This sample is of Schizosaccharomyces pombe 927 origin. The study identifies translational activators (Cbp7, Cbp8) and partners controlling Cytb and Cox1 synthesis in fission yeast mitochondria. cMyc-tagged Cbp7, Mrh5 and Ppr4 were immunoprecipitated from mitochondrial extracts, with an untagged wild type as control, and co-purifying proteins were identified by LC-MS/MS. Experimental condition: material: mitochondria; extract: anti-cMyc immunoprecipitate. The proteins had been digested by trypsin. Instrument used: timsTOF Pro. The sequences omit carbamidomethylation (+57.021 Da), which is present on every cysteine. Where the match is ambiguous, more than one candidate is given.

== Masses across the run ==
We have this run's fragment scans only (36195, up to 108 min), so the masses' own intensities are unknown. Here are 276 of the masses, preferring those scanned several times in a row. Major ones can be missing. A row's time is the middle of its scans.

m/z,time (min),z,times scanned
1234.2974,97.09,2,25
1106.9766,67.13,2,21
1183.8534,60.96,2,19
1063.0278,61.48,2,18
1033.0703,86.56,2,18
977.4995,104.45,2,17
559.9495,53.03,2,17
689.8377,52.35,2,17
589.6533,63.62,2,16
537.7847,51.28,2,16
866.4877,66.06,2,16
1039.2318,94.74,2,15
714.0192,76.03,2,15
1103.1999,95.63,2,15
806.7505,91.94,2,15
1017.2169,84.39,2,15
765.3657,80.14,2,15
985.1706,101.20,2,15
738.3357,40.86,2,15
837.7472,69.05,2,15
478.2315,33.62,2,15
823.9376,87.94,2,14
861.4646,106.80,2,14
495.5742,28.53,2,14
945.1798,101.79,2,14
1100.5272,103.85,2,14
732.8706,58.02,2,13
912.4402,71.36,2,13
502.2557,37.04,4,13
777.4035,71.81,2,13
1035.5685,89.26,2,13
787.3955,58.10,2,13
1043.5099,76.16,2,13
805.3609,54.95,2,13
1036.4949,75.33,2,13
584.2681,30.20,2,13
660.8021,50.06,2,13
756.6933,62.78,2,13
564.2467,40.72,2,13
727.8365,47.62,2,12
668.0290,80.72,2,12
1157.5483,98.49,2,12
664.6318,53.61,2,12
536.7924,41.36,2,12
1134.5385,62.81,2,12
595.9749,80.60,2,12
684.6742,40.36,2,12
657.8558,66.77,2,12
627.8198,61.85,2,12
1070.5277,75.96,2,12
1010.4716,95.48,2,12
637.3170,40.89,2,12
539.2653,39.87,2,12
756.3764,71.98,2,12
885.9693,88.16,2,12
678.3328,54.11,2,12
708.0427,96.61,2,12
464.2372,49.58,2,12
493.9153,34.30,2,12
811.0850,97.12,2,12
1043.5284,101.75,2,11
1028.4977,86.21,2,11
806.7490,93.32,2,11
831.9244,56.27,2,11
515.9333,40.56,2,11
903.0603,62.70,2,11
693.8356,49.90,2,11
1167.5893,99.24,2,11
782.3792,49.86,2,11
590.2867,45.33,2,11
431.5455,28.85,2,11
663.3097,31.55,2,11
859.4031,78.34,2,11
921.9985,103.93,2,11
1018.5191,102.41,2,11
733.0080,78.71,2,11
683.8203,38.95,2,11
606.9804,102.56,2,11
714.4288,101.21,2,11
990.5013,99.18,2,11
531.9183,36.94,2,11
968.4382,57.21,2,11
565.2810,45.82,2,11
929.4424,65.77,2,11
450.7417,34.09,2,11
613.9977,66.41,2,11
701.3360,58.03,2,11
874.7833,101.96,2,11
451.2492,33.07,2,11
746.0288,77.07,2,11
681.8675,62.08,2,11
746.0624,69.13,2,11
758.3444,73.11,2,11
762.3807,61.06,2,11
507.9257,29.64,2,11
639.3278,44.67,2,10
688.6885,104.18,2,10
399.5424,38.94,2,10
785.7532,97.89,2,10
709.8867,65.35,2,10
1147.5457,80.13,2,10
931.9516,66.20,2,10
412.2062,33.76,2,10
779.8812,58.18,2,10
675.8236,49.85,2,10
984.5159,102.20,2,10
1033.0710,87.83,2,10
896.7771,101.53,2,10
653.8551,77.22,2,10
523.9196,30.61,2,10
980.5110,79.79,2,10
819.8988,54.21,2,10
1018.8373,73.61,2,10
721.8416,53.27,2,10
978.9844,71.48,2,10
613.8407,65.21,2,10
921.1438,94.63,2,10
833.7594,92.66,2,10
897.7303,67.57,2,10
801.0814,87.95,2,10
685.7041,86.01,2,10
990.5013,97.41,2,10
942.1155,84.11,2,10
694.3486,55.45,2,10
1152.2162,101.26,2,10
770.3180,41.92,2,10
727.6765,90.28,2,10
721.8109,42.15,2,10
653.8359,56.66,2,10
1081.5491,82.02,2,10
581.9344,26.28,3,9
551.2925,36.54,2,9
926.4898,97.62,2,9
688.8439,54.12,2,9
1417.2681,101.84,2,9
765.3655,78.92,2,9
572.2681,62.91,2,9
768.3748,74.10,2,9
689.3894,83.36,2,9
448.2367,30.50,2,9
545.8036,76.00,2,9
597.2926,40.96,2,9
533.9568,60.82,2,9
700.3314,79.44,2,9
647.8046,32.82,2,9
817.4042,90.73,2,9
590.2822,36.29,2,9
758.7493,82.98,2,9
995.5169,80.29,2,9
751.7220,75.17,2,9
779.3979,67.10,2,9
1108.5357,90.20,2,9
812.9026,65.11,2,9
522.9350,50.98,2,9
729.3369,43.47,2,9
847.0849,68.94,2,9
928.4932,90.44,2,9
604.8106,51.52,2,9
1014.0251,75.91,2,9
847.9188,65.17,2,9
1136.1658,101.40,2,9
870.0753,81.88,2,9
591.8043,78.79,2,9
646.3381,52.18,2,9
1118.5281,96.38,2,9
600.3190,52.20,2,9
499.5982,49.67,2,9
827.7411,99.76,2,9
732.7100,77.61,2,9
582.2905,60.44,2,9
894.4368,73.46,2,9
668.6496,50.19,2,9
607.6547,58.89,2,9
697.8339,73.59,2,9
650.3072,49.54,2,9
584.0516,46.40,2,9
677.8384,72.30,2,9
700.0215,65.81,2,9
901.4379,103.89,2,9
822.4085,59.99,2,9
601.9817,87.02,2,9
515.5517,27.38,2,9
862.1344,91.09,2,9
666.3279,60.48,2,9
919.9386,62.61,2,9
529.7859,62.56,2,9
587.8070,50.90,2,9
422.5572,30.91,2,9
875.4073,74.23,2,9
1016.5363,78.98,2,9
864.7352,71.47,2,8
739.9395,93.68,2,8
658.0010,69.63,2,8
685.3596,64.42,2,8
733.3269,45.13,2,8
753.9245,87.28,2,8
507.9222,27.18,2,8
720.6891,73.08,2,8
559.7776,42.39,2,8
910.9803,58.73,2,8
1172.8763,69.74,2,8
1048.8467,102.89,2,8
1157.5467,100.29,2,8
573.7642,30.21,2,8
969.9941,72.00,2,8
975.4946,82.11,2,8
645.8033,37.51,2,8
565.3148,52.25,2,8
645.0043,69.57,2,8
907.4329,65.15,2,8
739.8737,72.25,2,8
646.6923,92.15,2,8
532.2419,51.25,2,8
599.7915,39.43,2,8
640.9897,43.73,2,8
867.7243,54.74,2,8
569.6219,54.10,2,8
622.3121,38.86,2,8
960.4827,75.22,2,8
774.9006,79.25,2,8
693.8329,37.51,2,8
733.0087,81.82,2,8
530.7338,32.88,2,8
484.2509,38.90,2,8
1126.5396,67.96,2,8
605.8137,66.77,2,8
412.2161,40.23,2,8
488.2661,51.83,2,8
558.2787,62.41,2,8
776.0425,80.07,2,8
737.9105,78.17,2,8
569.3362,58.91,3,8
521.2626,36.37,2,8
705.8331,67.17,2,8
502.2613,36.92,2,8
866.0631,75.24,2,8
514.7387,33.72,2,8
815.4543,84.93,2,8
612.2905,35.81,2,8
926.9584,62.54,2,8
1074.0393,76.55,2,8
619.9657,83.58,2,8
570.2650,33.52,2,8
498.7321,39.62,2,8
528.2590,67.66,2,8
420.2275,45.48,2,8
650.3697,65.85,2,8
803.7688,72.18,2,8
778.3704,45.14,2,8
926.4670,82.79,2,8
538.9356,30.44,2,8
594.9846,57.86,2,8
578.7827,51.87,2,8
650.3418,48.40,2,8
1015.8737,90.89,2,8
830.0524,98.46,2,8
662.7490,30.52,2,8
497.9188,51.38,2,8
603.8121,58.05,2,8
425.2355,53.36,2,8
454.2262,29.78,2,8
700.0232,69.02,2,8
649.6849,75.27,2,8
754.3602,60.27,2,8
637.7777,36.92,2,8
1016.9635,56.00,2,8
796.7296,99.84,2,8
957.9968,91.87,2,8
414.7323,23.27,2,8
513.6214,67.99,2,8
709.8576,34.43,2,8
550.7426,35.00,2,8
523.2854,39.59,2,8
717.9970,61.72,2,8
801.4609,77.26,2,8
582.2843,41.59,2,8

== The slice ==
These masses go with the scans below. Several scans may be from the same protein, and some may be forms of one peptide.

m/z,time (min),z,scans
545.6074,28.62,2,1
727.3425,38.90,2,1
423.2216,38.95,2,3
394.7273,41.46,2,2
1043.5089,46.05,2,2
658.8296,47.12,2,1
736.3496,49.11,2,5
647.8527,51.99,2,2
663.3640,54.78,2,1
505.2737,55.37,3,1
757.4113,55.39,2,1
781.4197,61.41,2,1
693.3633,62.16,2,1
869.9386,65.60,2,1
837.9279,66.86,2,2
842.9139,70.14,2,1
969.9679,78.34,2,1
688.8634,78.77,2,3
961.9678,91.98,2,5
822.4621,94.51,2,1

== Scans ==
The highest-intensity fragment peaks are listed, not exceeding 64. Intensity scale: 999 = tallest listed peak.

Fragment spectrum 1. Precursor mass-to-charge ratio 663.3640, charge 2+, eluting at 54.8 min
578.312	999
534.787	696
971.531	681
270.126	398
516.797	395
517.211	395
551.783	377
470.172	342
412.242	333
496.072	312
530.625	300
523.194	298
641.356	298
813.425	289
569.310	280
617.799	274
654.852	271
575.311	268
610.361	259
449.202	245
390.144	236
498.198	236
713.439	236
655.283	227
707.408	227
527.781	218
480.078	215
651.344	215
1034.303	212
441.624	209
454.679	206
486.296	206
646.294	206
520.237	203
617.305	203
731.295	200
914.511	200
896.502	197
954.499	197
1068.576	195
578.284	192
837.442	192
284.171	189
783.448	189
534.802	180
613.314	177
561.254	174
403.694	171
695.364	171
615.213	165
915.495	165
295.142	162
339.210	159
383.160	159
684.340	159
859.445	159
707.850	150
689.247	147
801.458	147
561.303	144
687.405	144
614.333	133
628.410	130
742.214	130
Ions assigned: 713.439: y6+, 914.511: y8+ +NS, 971.531: y9+ +G, 1068.576: y10+ +P, 534.787: y10++, 578.312: y11++ +S, 783.448: y7-NH3+, 896.502: y8-H2O+, 954.499: y9-NH3+, 569.310: y11-H2O++, 654.852: prec-NH3++
Best candidate: VASPGNSSPLQLR
Estimated confidence: good
Not ruled out: none found
Source protein: Vacuolar amino acid transporter 5 (avt5, O74327)

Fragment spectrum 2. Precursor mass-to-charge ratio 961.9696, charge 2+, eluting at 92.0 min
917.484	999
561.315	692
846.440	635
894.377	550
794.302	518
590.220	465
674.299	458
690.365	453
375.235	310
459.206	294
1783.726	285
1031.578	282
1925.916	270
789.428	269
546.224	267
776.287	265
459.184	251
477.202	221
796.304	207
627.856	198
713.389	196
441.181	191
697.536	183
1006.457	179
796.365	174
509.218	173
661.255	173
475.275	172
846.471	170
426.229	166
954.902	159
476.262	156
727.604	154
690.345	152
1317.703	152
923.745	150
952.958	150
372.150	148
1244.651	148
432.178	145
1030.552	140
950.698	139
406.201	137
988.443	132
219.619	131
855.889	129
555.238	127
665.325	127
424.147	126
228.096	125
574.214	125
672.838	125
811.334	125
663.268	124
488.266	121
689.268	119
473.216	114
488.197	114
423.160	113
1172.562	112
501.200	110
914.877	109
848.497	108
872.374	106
Ions assigned: 375.235: y3+ +TVR, 561.315: y4+ +W, 690.365: y5+ +E, 789.428: y6+ +V, 846.440: y7+ +G, 917.484: y8+ +A, 1030.552: y9+ +I, 1244.651: y11+ +DV, 477.202: b6+, 794.302: b9+ +MAD, 1006.457: b11+ +VI, 459.184: b6-H2O+, 590.220: b7-H2O+, 661.255: b8-H2O+, 776.287: b9-H2O+, 988.443: b11-H2O+, 952.958: prec-H2O++
Best candidate: SSGSGTMADVIAGVEWTVR
Estimated confidence: firm
Not ruled out: none found
Source protein: Sexual differentiation process putative subtilase-type proteinase isp6 (isp6, P40903)

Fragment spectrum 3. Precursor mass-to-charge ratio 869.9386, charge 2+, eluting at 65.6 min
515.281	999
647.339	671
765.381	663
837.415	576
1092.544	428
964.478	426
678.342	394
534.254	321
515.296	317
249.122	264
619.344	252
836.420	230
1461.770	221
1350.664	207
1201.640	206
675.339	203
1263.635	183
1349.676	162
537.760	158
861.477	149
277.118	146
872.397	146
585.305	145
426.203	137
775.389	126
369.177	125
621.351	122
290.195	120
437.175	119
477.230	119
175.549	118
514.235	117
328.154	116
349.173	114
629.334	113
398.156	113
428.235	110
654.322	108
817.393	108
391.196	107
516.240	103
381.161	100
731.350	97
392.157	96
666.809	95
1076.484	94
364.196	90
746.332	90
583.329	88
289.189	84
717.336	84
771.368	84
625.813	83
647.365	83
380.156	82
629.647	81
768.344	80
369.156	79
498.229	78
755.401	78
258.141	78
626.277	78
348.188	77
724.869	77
Ions assigned: 289.189: y3+ +AAK, 515.281: y5+ +PE, 678.342: y6+ +Y, 765.381: y7+ +S, 836.420: y8+ +A, 964.478: y9+ +Q, 1092.544: y10+ +Q, 1349.676: y13+ +SGI, 675.339: y13++, 277.118: b2+ +EF, 477.230: b4+ +IS, 534.254: b5+ +G, 647.339: b6+ +I, 775.389: b7+ +Q, 537.760: y10-H2O++, 516.240: b5-H2O+, 629.334: b6-H2O+, 249.122: a2+, 619.344: a6+, 369.177: int PEAA
Best candidate: EFISGIQQASYPEAAK
Estimated confidence: firm
Not ruled out: none found
Source protein: Exocyst complex component sec5 (sec5, O94598)

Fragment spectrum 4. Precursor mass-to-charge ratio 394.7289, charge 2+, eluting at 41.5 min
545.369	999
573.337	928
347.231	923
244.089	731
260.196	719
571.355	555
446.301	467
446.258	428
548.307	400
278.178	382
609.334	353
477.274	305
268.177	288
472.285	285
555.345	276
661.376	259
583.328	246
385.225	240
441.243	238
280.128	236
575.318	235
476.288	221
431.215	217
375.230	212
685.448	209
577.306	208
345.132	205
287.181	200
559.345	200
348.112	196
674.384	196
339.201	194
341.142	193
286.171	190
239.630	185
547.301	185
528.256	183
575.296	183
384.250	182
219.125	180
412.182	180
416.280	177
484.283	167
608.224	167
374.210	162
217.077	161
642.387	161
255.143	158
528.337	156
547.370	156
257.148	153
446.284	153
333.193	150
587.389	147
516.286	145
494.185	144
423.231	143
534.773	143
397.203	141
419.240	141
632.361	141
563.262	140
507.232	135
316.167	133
Ions assigned: 260.196: y2+ +IK, 347.231: y3+ +S, 446.301: y4+ +V, 545.369: y5+ +V, 528.337: y5-NH3+
Best candidate: DQVVSIK
Estimated confidence: good
Not ruled out: none found
Source protein: Sexual differentiation process putative subtilase-type proteinase isp6 (isp6, P40903)

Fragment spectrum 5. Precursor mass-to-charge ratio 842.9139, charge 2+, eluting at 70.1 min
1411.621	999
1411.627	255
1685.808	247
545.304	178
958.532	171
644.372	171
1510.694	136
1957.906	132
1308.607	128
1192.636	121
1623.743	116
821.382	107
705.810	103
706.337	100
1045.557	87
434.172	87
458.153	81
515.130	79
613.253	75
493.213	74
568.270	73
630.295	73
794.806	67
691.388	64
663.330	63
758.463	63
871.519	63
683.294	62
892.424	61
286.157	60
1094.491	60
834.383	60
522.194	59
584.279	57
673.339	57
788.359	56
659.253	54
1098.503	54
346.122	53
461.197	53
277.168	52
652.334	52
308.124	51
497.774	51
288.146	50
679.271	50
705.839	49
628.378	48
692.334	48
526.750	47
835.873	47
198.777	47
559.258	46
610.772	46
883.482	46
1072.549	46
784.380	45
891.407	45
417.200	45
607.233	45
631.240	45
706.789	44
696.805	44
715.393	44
Ions assigned: 545.304: y4+, 644.372: y5+ +V, 958.532: y8+ +SNI, 1045.557: y9+ +S, 1192.636: y10+ +F, 308.124: b3+ +GYS, 652.334: y11-NH3++
Best candidate: GYSGQFSSNIVEQIR
Estimated confidence: firm
Not ruled out: none found
Source protein: Sexual differentiation process putative subtilase-type proteinase isp6 (isp6, P40903)

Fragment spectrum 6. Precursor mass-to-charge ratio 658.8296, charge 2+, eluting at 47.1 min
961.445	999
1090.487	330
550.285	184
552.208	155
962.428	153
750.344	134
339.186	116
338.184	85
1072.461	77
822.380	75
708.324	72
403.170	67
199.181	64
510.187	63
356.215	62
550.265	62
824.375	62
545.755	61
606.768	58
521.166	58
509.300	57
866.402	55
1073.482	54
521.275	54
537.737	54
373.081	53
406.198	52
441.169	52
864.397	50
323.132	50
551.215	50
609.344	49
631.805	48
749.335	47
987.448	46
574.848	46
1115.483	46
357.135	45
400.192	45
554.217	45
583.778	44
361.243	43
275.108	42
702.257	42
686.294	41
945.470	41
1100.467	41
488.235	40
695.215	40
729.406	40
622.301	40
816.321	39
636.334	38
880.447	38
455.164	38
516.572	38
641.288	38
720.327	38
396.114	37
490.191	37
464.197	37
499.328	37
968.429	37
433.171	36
Ions assigned: 361.243: y3+ +LTK, 521.275: y4+ +C, 750.344: y6+ +ND, 864.397: y7+ +N, 961.445: y8+ +P, 1090.487: y9+ +E, 545.755: y9++, 356.215: b3+ +IIE, 1072.461: y9-H2O+, 550.285: b5-NH3+, 199.181: a2+
Best candidate: IIEPNNDCLTK
Estimated confidence: firm
Not ruled out: none found
Source protein: Nucleus-vacuole junction protein 2 (nvj2, O94464)

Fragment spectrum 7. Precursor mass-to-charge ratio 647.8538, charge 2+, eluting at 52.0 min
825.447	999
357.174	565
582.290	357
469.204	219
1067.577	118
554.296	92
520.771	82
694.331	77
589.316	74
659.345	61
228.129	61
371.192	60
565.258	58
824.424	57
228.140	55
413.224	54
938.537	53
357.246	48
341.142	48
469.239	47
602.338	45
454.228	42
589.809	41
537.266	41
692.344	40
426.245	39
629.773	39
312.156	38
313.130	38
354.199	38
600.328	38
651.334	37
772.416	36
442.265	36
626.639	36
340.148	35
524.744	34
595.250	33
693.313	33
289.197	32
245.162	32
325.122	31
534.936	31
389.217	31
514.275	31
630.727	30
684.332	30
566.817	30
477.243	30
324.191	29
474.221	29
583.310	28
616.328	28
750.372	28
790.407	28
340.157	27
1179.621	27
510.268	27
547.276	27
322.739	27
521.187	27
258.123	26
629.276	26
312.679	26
Ions assigned: 357.246: y3+ +LPK, 600.328: y5+ +DQ, 825.447: y7+ +PQ, 413.224: y7++, 938.537: y8+ +I, 1067.577: y9+ +E, 228.129: b2+ +VQ, 357.174: b3+ +E, 583.310: y5-NH3+, 589.316: y10-H2O++, 589.809: y10-NH3++, 340.148: b3-NH3+, 341.142: int PQD, 371.192: int QEI, 454.228: int IPQD, 469.204: int PQDQ
Best candidate: VQEIPQDQLPK
Estimated confidence: firm
Not ruled out: none found
Source protein: Nucleus-vacuole junction protein 2 (nvj2, O94464)

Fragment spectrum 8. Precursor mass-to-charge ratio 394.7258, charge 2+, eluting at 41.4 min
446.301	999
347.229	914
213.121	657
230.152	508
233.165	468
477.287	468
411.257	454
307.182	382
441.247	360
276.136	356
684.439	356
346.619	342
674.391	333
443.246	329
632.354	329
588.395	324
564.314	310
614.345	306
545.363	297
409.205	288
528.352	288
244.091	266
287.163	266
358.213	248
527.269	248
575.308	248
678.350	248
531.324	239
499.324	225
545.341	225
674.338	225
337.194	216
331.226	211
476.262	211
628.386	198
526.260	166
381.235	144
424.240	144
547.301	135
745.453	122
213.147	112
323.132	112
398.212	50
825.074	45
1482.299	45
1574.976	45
Same precursor as scan 4 and at about the same time. Shared peaks include that scan's y3+, y4+ and y5+.
Ions assigned: 347.229: y3+ +SIK, 446.301: y4+ +V, 545.363: y5+ +V, 244.091: b2+ +DQ
Best candidate: DQVVSIK
Estimated confidence: good
Not ruled out: none found
Source protein: Sexual differentiation process putative subtilase-type proteinase isp6 (isp6, P40903)

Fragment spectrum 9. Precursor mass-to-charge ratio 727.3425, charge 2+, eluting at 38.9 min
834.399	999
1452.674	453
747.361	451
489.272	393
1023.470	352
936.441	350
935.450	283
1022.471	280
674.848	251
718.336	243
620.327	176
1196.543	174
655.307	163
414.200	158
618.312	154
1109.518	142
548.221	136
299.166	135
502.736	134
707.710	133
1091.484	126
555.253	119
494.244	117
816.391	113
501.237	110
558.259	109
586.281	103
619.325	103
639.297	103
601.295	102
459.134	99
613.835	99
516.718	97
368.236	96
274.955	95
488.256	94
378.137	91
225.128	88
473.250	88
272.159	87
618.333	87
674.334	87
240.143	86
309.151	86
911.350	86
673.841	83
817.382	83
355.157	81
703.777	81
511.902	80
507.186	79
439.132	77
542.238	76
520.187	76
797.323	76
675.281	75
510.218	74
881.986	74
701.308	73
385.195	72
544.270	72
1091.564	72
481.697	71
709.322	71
Ions assigned: 489.272: y4+, 618.312: y5+ +E, 747.361: y6+ +E, 834.399: y7+ +S, 935.450: y8+ +T, 1022.471: y9+ +S, 1109.518: y10+ +S, 555.253: y10++, 1196.543: y11+ +S, 655.307: y12++ +L, 601.295: y5-NH3+, 816.391: y7-H2O+, 817.382: y7-NH3+, 502.736: y9-H2O++, 1091.484: y10-H2O+, 414.200: b5-H2O+, 501.237: b6-H2O+, 718.336: prec-H2O++, 1023.470: y9+ iso1
Best candidate: SGLSSSTSEESLNR
Estimated confidence: firm
Not ruled out: none found
Source protein: Nucleus-vacuole junction protein 2 (nvj2, O94464)

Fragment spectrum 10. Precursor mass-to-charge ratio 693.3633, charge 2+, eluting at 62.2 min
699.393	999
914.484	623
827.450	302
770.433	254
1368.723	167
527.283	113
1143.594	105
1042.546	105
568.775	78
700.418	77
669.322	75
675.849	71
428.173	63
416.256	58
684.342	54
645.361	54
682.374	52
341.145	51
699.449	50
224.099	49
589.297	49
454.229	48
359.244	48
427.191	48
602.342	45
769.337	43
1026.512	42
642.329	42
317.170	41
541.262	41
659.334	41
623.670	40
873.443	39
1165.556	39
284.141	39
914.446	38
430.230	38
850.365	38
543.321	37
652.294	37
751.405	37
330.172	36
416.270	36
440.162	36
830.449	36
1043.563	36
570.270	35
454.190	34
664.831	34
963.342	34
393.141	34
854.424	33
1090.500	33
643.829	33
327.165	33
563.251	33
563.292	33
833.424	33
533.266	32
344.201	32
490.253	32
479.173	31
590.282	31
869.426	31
Ions assigned: 359.244: y3+ +LAR, 416.256: y4+ +G, 602.342: y5+ +W, 699.393: y6+ +P, 770.433: y7+ +A, 827.450: y8+ +G, 914.484: y9+ +S, 1042.546: y10+ +Q, 1143.594: y11+ +T, 682.374: y6-NH3+, 563.292: y11-H2O++, 454.229: b4-H2O+, 541.262: b5-H2O+, 669.322: b7-H2O+, 284.141: int PW
Best candidate: LETQSGAPWGLAR
Estimated confidence: firm
Not ruled out: none found
Source protein: Sexual differentiation process putative subtilase-type proteinase isp6 (isp6, P40903)

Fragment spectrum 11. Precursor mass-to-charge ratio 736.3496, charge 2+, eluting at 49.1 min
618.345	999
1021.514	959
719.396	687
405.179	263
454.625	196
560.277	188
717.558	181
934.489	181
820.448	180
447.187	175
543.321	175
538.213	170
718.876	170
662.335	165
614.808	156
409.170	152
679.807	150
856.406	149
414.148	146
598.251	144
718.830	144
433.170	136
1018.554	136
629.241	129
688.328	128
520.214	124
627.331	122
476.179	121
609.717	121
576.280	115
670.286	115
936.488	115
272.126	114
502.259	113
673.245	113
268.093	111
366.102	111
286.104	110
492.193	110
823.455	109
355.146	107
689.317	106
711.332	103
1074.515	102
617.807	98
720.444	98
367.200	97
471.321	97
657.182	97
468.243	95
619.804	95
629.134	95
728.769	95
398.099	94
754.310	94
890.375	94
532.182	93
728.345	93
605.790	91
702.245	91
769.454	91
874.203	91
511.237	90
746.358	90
Ions assigned: 618.345: y6+, 719.396: y7+ +T, 820.448: y8+ +T, 934.489: y9+ +N, 1021.514: y10+ +S, 538.213: b5+, 502.259: y10-H2O++, 576.280: y11-NH3++, 619.804: y12-NH3++, 286.104: b3-H2O+, 433.170: b4-H2O+, 520.214: b5-H2O+, 272.126: int PSS
Best candidate: DTSFSNTTPSSISK
Estimated confidence: good
Not ruled out: none found
Source protein: Exocyst complex component sec5 (sec5, O94598)

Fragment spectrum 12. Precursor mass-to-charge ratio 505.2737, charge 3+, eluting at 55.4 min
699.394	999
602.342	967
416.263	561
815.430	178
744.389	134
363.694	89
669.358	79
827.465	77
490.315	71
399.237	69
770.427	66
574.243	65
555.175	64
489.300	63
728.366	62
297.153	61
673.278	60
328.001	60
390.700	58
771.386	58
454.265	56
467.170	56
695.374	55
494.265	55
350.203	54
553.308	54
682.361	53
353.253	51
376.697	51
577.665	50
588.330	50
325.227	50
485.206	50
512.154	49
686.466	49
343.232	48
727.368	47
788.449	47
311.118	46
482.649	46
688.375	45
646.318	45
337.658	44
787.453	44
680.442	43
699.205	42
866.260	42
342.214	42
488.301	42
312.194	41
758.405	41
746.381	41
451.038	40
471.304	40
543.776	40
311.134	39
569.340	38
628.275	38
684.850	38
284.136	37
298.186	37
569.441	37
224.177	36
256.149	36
Relative to scan 10, the neutral mass is about 128.09 Da heavier. Shared peaks include that scan's y4+, y5+, y6+, y7+ and y8+.
Ions assigned: 416.263: y4+, 602.342: y5+ +W, 699.394: y6+ +P, 350.203: y6++, 770.427: y7+ +A, 827.465: y8+ +G, 744.389: b7+, 815.430: b8+ +A, 342.214: y3-NH3+, 399.237: y4-NH3+, 682.361: y6-NH3+, 684.850: y13-NH3++, 224.177: b2-H2O+, 454.265: b4-H2O+, 669.358: b6-H2O+, 727.368: b7-NH3+, 363.694: b7-H2O++, 343.232: a3+
Best candidate: KLETQSGAPWGLAR
Estimated confidence: good
Not ruled out: none found
Source protein: Sexual differentiation process putative subtilase-type proteinase isp6 (isp6, P40903)

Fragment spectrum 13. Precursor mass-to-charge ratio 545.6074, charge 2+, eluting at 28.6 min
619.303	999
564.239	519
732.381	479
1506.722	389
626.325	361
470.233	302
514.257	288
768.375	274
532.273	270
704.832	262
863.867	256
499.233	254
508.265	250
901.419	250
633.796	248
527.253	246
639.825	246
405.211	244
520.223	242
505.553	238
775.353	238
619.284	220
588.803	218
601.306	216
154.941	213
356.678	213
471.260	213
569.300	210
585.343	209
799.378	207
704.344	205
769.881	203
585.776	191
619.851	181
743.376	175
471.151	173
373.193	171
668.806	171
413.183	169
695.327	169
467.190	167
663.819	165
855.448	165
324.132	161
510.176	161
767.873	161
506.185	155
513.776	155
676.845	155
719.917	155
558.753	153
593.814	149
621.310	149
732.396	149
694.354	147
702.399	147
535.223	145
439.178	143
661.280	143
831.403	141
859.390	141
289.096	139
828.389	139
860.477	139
Ions assigned: none
Best candidate: no peptide assigned

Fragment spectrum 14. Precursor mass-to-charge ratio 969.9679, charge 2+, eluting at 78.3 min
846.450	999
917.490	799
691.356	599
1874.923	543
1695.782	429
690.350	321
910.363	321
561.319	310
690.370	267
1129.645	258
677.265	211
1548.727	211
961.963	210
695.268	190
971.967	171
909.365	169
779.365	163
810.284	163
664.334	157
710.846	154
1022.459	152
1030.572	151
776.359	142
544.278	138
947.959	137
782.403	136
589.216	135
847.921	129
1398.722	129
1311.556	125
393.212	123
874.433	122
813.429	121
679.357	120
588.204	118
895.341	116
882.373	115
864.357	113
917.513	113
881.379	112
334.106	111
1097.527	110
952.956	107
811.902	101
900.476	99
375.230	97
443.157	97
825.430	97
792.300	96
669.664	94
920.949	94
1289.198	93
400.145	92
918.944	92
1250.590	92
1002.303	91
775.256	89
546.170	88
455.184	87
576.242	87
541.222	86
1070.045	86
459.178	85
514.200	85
Compared with scan 2, this peptide measures about 16.00 Da heavier. The peaks in common include that scan's y3+, y4+, y5+, y7+, y8+ and y9+. Shifted by that mass: that scan's b9+ to 810.284, b11+ to 1022.459.
Ions assigned: 375.230: y3+ +TVR, 561.319: y4+ +W, 690.350: y5+ +E, 846.450: y7+ +GV, 917.490: y8+ +A, 1030.572: y9+ +I, 1129.645: y10+ +V, 782.403: y14++, 695.268: b8+, 810.284: b9+ +D, 909.365: b10+ +V, 1022.459: b11+ +I, 544.278: y4-NH3+, 874.433: y17-NH3++, 459.178: b6-H2O+, 677.265: b8-H2O+, 334.106: int M[Oxidation]AD
Best candidate: SSGSGTM[Oxidation]ADVIAGVEWTVR
Estimated confidence: firm
Not ruled out: none found
Source protein: Sexual differentiation process putative subtilase-type proteinase isp6 (isp6, P40903)

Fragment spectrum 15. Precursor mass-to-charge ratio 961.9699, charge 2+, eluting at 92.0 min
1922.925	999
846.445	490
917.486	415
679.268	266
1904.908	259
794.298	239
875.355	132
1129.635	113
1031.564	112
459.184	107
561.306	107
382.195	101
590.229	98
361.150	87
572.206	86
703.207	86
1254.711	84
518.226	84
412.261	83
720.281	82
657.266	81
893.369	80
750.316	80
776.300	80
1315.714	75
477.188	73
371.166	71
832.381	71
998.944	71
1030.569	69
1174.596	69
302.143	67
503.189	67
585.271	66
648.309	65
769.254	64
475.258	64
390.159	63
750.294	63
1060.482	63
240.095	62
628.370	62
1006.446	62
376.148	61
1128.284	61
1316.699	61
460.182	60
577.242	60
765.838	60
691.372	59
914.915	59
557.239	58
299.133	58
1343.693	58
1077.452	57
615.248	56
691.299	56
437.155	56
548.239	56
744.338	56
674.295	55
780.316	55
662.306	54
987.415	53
Same precursor as scan 2 and at about the same time. Recurring here: that scan's b9+, b11+, y4+, y7+, y8+ and y9+.
Ions assigned: 561.306: y4+, 846.445: y7+ +GVE, 917.486: y8+ +A, 1030.569: y9+ +I, 1129.635: y10+ +V, 1315.714: y12+ +AD, 376.148: b5+, 477.188: b6+ +T, 679.268: b8+ +MA, 794.298: b9+ +D, 893.369: b10+ +V, 1006.446: b11+ +I, 459.184: b6-H2O+, 590.229: b7-H2O+, 776.300: b9-H2O+, 875.355: b10-H2O+, 1922.925: prec+, 361.150: int GTMA
Best candidate: SSGSGTMADVIAGVEWTVR
Estimated confidence: firm
Not ruled out: none found
Source protein: Sexual differentiation process putative subtilase-type proteinase isp6 (isp6, P40903)

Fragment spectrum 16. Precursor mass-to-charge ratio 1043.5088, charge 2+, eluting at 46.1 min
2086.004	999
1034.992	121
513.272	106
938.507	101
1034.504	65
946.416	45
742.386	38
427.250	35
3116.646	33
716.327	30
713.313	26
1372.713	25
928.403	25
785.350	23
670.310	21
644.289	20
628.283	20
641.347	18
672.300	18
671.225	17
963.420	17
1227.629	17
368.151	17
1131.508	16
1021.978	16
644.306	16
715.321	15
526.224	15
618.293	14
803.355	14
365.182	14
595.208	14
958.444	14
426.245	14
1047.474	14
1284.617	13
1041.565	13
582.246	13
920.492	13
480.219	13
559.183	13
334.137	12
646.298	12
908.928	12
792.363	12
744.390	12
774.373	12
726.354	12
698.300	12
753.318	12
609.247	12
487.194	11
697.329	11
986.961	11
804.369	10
Ions assigned: 426.245: y4+, 513.272: y5+ +S, 641.347: y6+ +Q, 742.386: y7+ +T, 938.507: y9+ +PV, 1227.629: y12+ +STT, 958.444: y19++, 986.961: y20++ +G, 644.289: b6+, 715.321: b7+ +A, 946.416: b10+ +SGS, 1047.474: b11+ +T, 920.492: y9-H2O+, 697.329: b7-H2O+, 698.300: b7-NH3+, 928.403: b10-H2O+, 1034.504: prec-H2O++, 1034.992: prec-NH3++, 2086.004: prec+
Best candidate: LGTENEASGSTTPVTQSGPPR
Estimated confidence: firm
Not ruled out: none found
Source protein: UBX domain-containing protein 3 (ubx3, Q9UT81)

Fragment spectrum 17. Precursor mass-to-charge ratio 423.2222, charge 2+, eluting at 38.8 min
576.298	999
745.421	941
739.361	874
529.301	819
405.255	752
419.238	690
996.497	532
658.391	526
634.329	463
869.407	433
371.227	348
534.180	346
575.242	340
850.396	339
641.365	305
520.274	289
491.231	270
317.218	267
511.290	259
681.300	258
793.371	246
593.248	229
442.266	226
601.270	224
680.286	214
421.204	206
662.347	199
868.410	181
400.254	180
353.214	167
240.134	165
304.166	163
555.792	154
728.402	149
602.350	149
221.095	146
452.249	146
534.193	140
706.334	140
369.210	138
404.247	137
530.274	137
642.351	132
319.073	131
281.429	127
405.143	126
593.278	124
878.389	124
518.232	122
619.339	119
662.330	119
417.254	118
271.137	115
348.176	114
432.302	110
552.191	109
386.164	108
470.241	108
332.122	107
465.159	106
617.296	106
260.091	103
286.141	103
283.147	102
Ions assigned: none
Best candidate: not identified

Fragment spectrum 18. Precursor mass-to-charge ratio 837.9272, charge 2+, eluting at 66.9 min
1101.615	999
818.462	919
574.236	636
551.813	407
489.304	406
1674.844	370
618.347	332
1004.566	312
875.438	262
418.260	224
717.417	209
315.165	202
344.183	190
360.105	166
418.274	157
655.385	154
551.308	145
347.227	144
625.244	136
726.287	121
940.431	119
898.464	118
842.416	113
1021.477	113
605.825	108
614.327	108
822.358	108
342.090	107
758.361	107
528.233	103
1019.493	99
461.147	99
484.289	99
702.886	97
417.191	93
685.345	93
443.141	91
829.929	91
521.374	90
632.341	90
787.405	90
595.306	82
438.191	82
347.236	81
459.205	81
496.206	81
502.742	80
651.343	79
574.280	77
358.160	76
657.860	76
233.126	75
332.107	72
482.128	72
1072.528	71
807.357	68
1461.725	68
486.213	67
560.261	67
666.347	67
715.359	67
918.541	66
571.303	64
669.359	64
Ions assigned: 347.227: y3+ +SLK, 418.260: y4+ +A, 489.304: y5+ +A, 618.347: y6+ +E, 717.417: y7+ +V, 818.462: y8+ +T, 1004.566: y10+ +SV, 1101.615: y11+ +P, 551.308: y11++, 666.347: y13++ +DD, 787.405: y15++ +LE, 344.183: b3+ +TLE, 459.205: b4+ +D, 574.236: b5+ +D, 940.431: b9-H2O+, 1674.844: prec+, 358.160: int LED, 360.105: int EDD
Best candidate: TLEDDPSVTVEAASLK
Estimated confidence: firm
Not ruled out: none found
Source protein: UBX domain-containing protein 3 (ubx3, Q9UT81)

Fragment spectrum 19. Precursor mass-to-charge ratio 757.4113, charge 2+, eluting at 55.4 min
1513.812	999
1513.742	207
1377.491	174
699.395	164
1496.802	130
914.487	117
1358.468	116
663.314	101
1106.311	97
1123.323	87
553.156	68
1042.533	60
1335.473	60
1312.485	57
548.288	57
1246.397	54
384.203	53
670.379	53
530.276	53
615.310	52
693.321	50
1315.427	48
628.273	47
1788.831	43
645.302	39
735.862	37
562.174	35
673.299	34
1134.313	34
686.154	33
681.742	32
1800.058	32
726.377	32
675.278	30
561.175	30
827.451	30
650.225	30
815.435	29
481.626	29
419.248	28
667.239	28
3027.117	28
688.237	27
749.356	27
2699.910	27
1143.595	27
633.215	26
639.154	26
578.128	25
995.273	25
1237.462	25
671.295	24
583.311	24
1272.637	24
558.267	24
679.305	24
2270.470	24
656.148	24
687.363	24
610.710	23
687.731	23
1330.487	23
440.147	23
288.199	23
The same neutral mass as scan 12, at another charge and at about the same time. Shared peaks include that scan's b8+, y6+ and y8+.
Ions assigned: 699.395: y6+, 827.451: y8+ +GA, 914.487: y9+ +S, 1042.533: y10+ +Q, 1143.595: y11+ +T, 1272.637: y12+ +E, 687.363: b6+, 815.435: b8+ +GA, 583.311: b5-NH3+, 726.377: b7-H2O+, 1513.812: prec+
Best candidate: KLETQSGAPWGLAR
Estimated confidence: good
Not ruled out: none found
Source protein: Sexual differentiation process putative subtilase-type proteinase isp6 (isp6, P40903)

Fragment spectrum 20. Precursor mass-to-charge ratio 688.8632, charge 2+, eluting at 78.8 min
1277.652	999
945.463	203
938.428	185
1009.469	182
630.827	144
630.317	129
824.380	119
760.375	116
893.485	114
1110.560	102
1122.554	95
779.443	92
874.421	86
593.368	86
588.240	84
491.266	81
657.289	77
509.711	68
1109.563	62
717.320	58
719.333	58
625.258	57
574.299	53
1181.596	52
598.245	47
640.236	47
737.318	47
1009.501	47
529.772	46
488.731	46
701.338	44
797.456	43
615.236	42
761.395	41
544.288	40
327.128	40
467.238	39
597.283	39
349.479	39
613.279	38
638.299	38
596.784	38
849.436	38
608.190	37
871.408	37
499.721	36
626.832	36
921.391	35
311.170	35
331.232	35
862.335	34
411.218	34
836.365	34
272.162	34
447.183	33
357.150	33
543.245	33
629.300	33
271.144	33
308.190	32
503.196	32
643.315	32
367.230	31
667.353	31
Ions assigned: 593.368: y5+, 779.443: y6+ +W, 893.485: y7+ +N, 1109.563: y9+ +TD, 1277.652: y11+ +PA, 871.408: b8+, 630.317: y11-H2O++, 630.827: y11-NH3++
Best candidate: VPATDNWSLFVK
Estimated confidence: firm
Not ruled out: none found
Source protein: Putative cell agglutination protein pfl8 (pfl8, Q92344)

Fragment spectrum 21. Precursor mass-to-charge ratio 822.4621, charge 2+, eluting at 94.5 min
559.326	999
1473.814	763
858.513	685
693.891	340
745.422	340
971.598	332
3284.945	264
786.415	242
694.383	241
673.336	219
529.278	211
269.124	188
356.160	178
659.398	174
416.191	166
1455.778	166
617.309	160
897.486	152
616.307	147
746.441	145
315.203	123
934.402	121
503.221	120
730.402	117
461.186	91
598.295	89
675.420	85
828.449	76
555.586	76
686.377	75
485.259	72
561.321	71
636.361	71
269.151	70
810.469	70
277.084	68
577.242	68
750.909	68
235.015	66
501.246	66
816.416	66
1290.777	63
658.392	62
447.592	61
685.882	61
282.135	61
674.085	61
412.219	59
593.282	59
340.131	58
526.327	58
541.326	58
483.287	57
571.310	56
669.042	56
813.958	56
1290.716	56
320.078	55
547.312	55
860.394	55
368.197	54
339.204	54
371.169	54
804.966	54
Ions assigned: 315.203: y3+ +PAK, 559.326: y5+ +PF, 658.392: y6+ +V, 745.422: y7+ +S, 858.513: y8+ +L, 971.598: y9+ +I, 693.891: y13++, 1473.814: y14+ +S, 412.219: b5+, 673.336: b7+ +NF, 786.415: b8+ +I, 636.361: y12-H2O++, 1455.778: y14-H2O+, 813.958: prec-NH3++, 269.124: int PGN, 356.160: int SPGN, 416.191: int PGNF, 529.278: int PGNFI
Best candidate: AVSPGNFILSVPFPAK
Estimated confidence: firm
Not ruled out: none found
Source protein: UBX domain-containing protein 3 (ubx3, Q9UT81)

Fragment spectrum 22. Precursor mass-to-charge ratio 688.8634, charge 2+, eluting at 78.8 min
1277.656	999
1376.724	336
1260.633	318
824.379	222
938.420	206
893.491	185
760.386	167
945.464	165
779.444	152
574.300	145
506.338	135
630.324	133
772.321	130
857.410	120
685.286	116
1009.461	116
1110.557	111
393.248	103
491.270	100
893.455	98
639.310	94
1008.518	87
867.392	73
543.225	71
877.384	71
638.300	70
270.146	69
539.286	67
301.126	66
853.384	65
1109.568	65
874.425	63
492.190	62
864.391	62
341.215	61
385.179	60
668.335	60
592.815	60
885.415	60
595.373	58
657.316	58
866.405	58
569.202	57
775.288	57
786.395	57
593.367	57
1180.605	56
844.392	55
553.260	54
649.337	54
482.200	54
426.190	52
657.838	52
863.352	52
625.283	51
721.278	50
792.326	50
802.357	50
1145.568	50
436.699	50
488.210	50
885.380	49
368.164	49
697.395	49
Same precursor as scan 20 and at about the same time. Shared peaks include that scan's y5+, y6+, y7+, y9+ and y11+.
Ions assigned: 393.248: y3+ +FVK, 506.338: y4+ +L, 593.367: y5+ +S, 779.444: y6+ +W, 893.491: y7+ +N, 1008.518: y8+ +D, 1109.568: y9+ +T, 1180.605: y10+ +A, 1277.656: y11+ +P, 1260.633: y11-NH3+, 630.324: y11-H2O++, 853.384: b8-H2O+, 1376.724: prec+, 270.146: int PAT
Best candidate: VPATDNWSLFVK
Estimated confidence: firm
Not ruled out: none found
Source protein: Putative cell agglutination protein pfl8 (pfl8, Q92344)

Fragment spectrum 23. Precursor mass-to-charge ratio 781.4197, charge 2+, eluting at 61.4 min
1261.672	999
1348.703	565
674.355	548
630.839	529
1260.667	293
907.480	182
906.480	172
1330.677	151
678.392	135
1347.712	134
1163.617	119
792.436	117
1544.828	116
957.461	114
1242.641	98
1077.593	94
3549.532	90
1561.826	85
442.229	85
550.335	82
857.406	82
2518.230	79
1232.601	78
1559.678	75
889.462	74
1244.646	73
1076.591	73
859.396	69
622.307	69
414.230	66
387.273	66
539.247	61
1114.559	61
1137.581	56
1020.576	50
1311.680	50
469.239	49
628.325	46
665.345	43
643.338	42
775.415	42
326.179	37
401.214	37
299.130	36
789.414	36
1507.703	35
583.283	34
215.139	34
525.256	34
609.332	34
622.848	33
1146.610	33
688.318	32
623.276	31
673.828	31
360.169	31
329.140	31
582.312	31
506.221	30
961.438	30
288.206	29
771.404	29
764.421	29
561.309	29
Ions assigned: 288.206: y2+ +IR, 387.273: y3+ +V, 550.335: y4+ +Y, 678.392: y5+ +Q, 792.436: y6+ +N, 906.480: y7+ +N, 1076.591: y9+ +GI, 1163.617: y10+ +S, 582.312: y10++, 1260.667: y11+ +P, 630.839: y11++, 1347.712: y12+ +S, 674.355: y12++, 215.139: b2+ +TI, 775.415: y6-NH3+, 1330.677: y12-NH3+, 665.345: y12-H2O++, 1561.826: prec+, 469.239: int PSGIN, 583.283: int PSGINN, 907.480: y7+ iso1, 1077.593: y9+ iso1
Best candidate: TISPSGINNQYVIR
Estimated confidence: firm
Not ruled out: none found
Source protein: Nucleus-vacuole junction protein 2 (nvj2, O94464)

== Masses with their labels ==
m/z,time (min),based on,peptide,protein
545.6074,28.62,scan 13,unknown,-
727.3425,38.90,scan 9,SGLSSSTSEESLNR,nvj2
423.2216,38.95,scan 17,unknown,-
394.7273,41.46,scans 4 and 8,DQVVSIK,isp6
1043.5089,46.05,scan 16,LGTENEASGSTTPVTQSGPPR,ubx3
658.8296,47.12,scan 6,IIEPNNDCLTK,nvj2
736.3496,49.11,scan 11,DTSFSNTTPSSISK,sec5
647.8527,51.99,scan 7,VQEIPQDQLPK,nvj2
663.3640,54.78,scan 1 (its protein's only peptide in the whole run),VASPGNSSPLQLR,avt5 (rests on one peptide)
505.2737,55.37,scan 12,KLETQSGAPWGLAR,isp6
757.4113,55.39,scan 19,KLETQSGAPWGLAR,isp6
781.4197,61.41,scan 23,TISPSGINNQYVIR,nvj2
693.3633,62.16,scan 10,LETQSGAPWGLAR,isp6
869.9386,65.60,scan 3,EFISGIQQASYPEAAK,sec5
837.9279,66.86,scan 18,TLEDDPSVTVEAASLK,ubx3
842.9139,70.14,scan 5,GYSGQFSSNIVEQIR,isp6
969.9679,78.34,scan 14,SSGSGTM[Oxidation]ADVIAGVEWTVR,isp6
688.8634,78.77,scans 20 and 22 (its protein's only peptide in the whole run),VPATDNWSLFVK,pfl8 (rests on one peptide)
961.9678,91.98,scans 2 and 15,SSGSGTMADVIAGVEWTVR,isp6
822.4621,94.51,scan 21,AVSPGNFILSVPFPAK,ubx3

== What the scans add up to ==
- Scans 2, 4, 5, 8, 10, 12, 14, 15 and 19: 5 peptides of Sexual differentiation process putative subtilase-type proteinase isp6 (isp6, P40903). These scans cover residues 146-160, 171-191 and 282-300 of its 467 residues.
- Scans 3 and 11: 2 peptides of Exocyst complex component sec5 (sec5, O94598). These scans cover residues 418-433 and 692-705 of its 815 residues.
- Scans 6, 7, 9 and 23: 4 peptides of Nucleus-vacuole junction protein 2 (nvj2, O94464). These scans cover residues 38-48, 75-85, 97-110 and 466-479 of its 779 residues.
- Scans 16, 18 and 21: 3 peptides of UBX domain-containing protein 3 (ubx3, Q9UT81). These scans cover residues 179-199 and 370-401 of its 410 residues.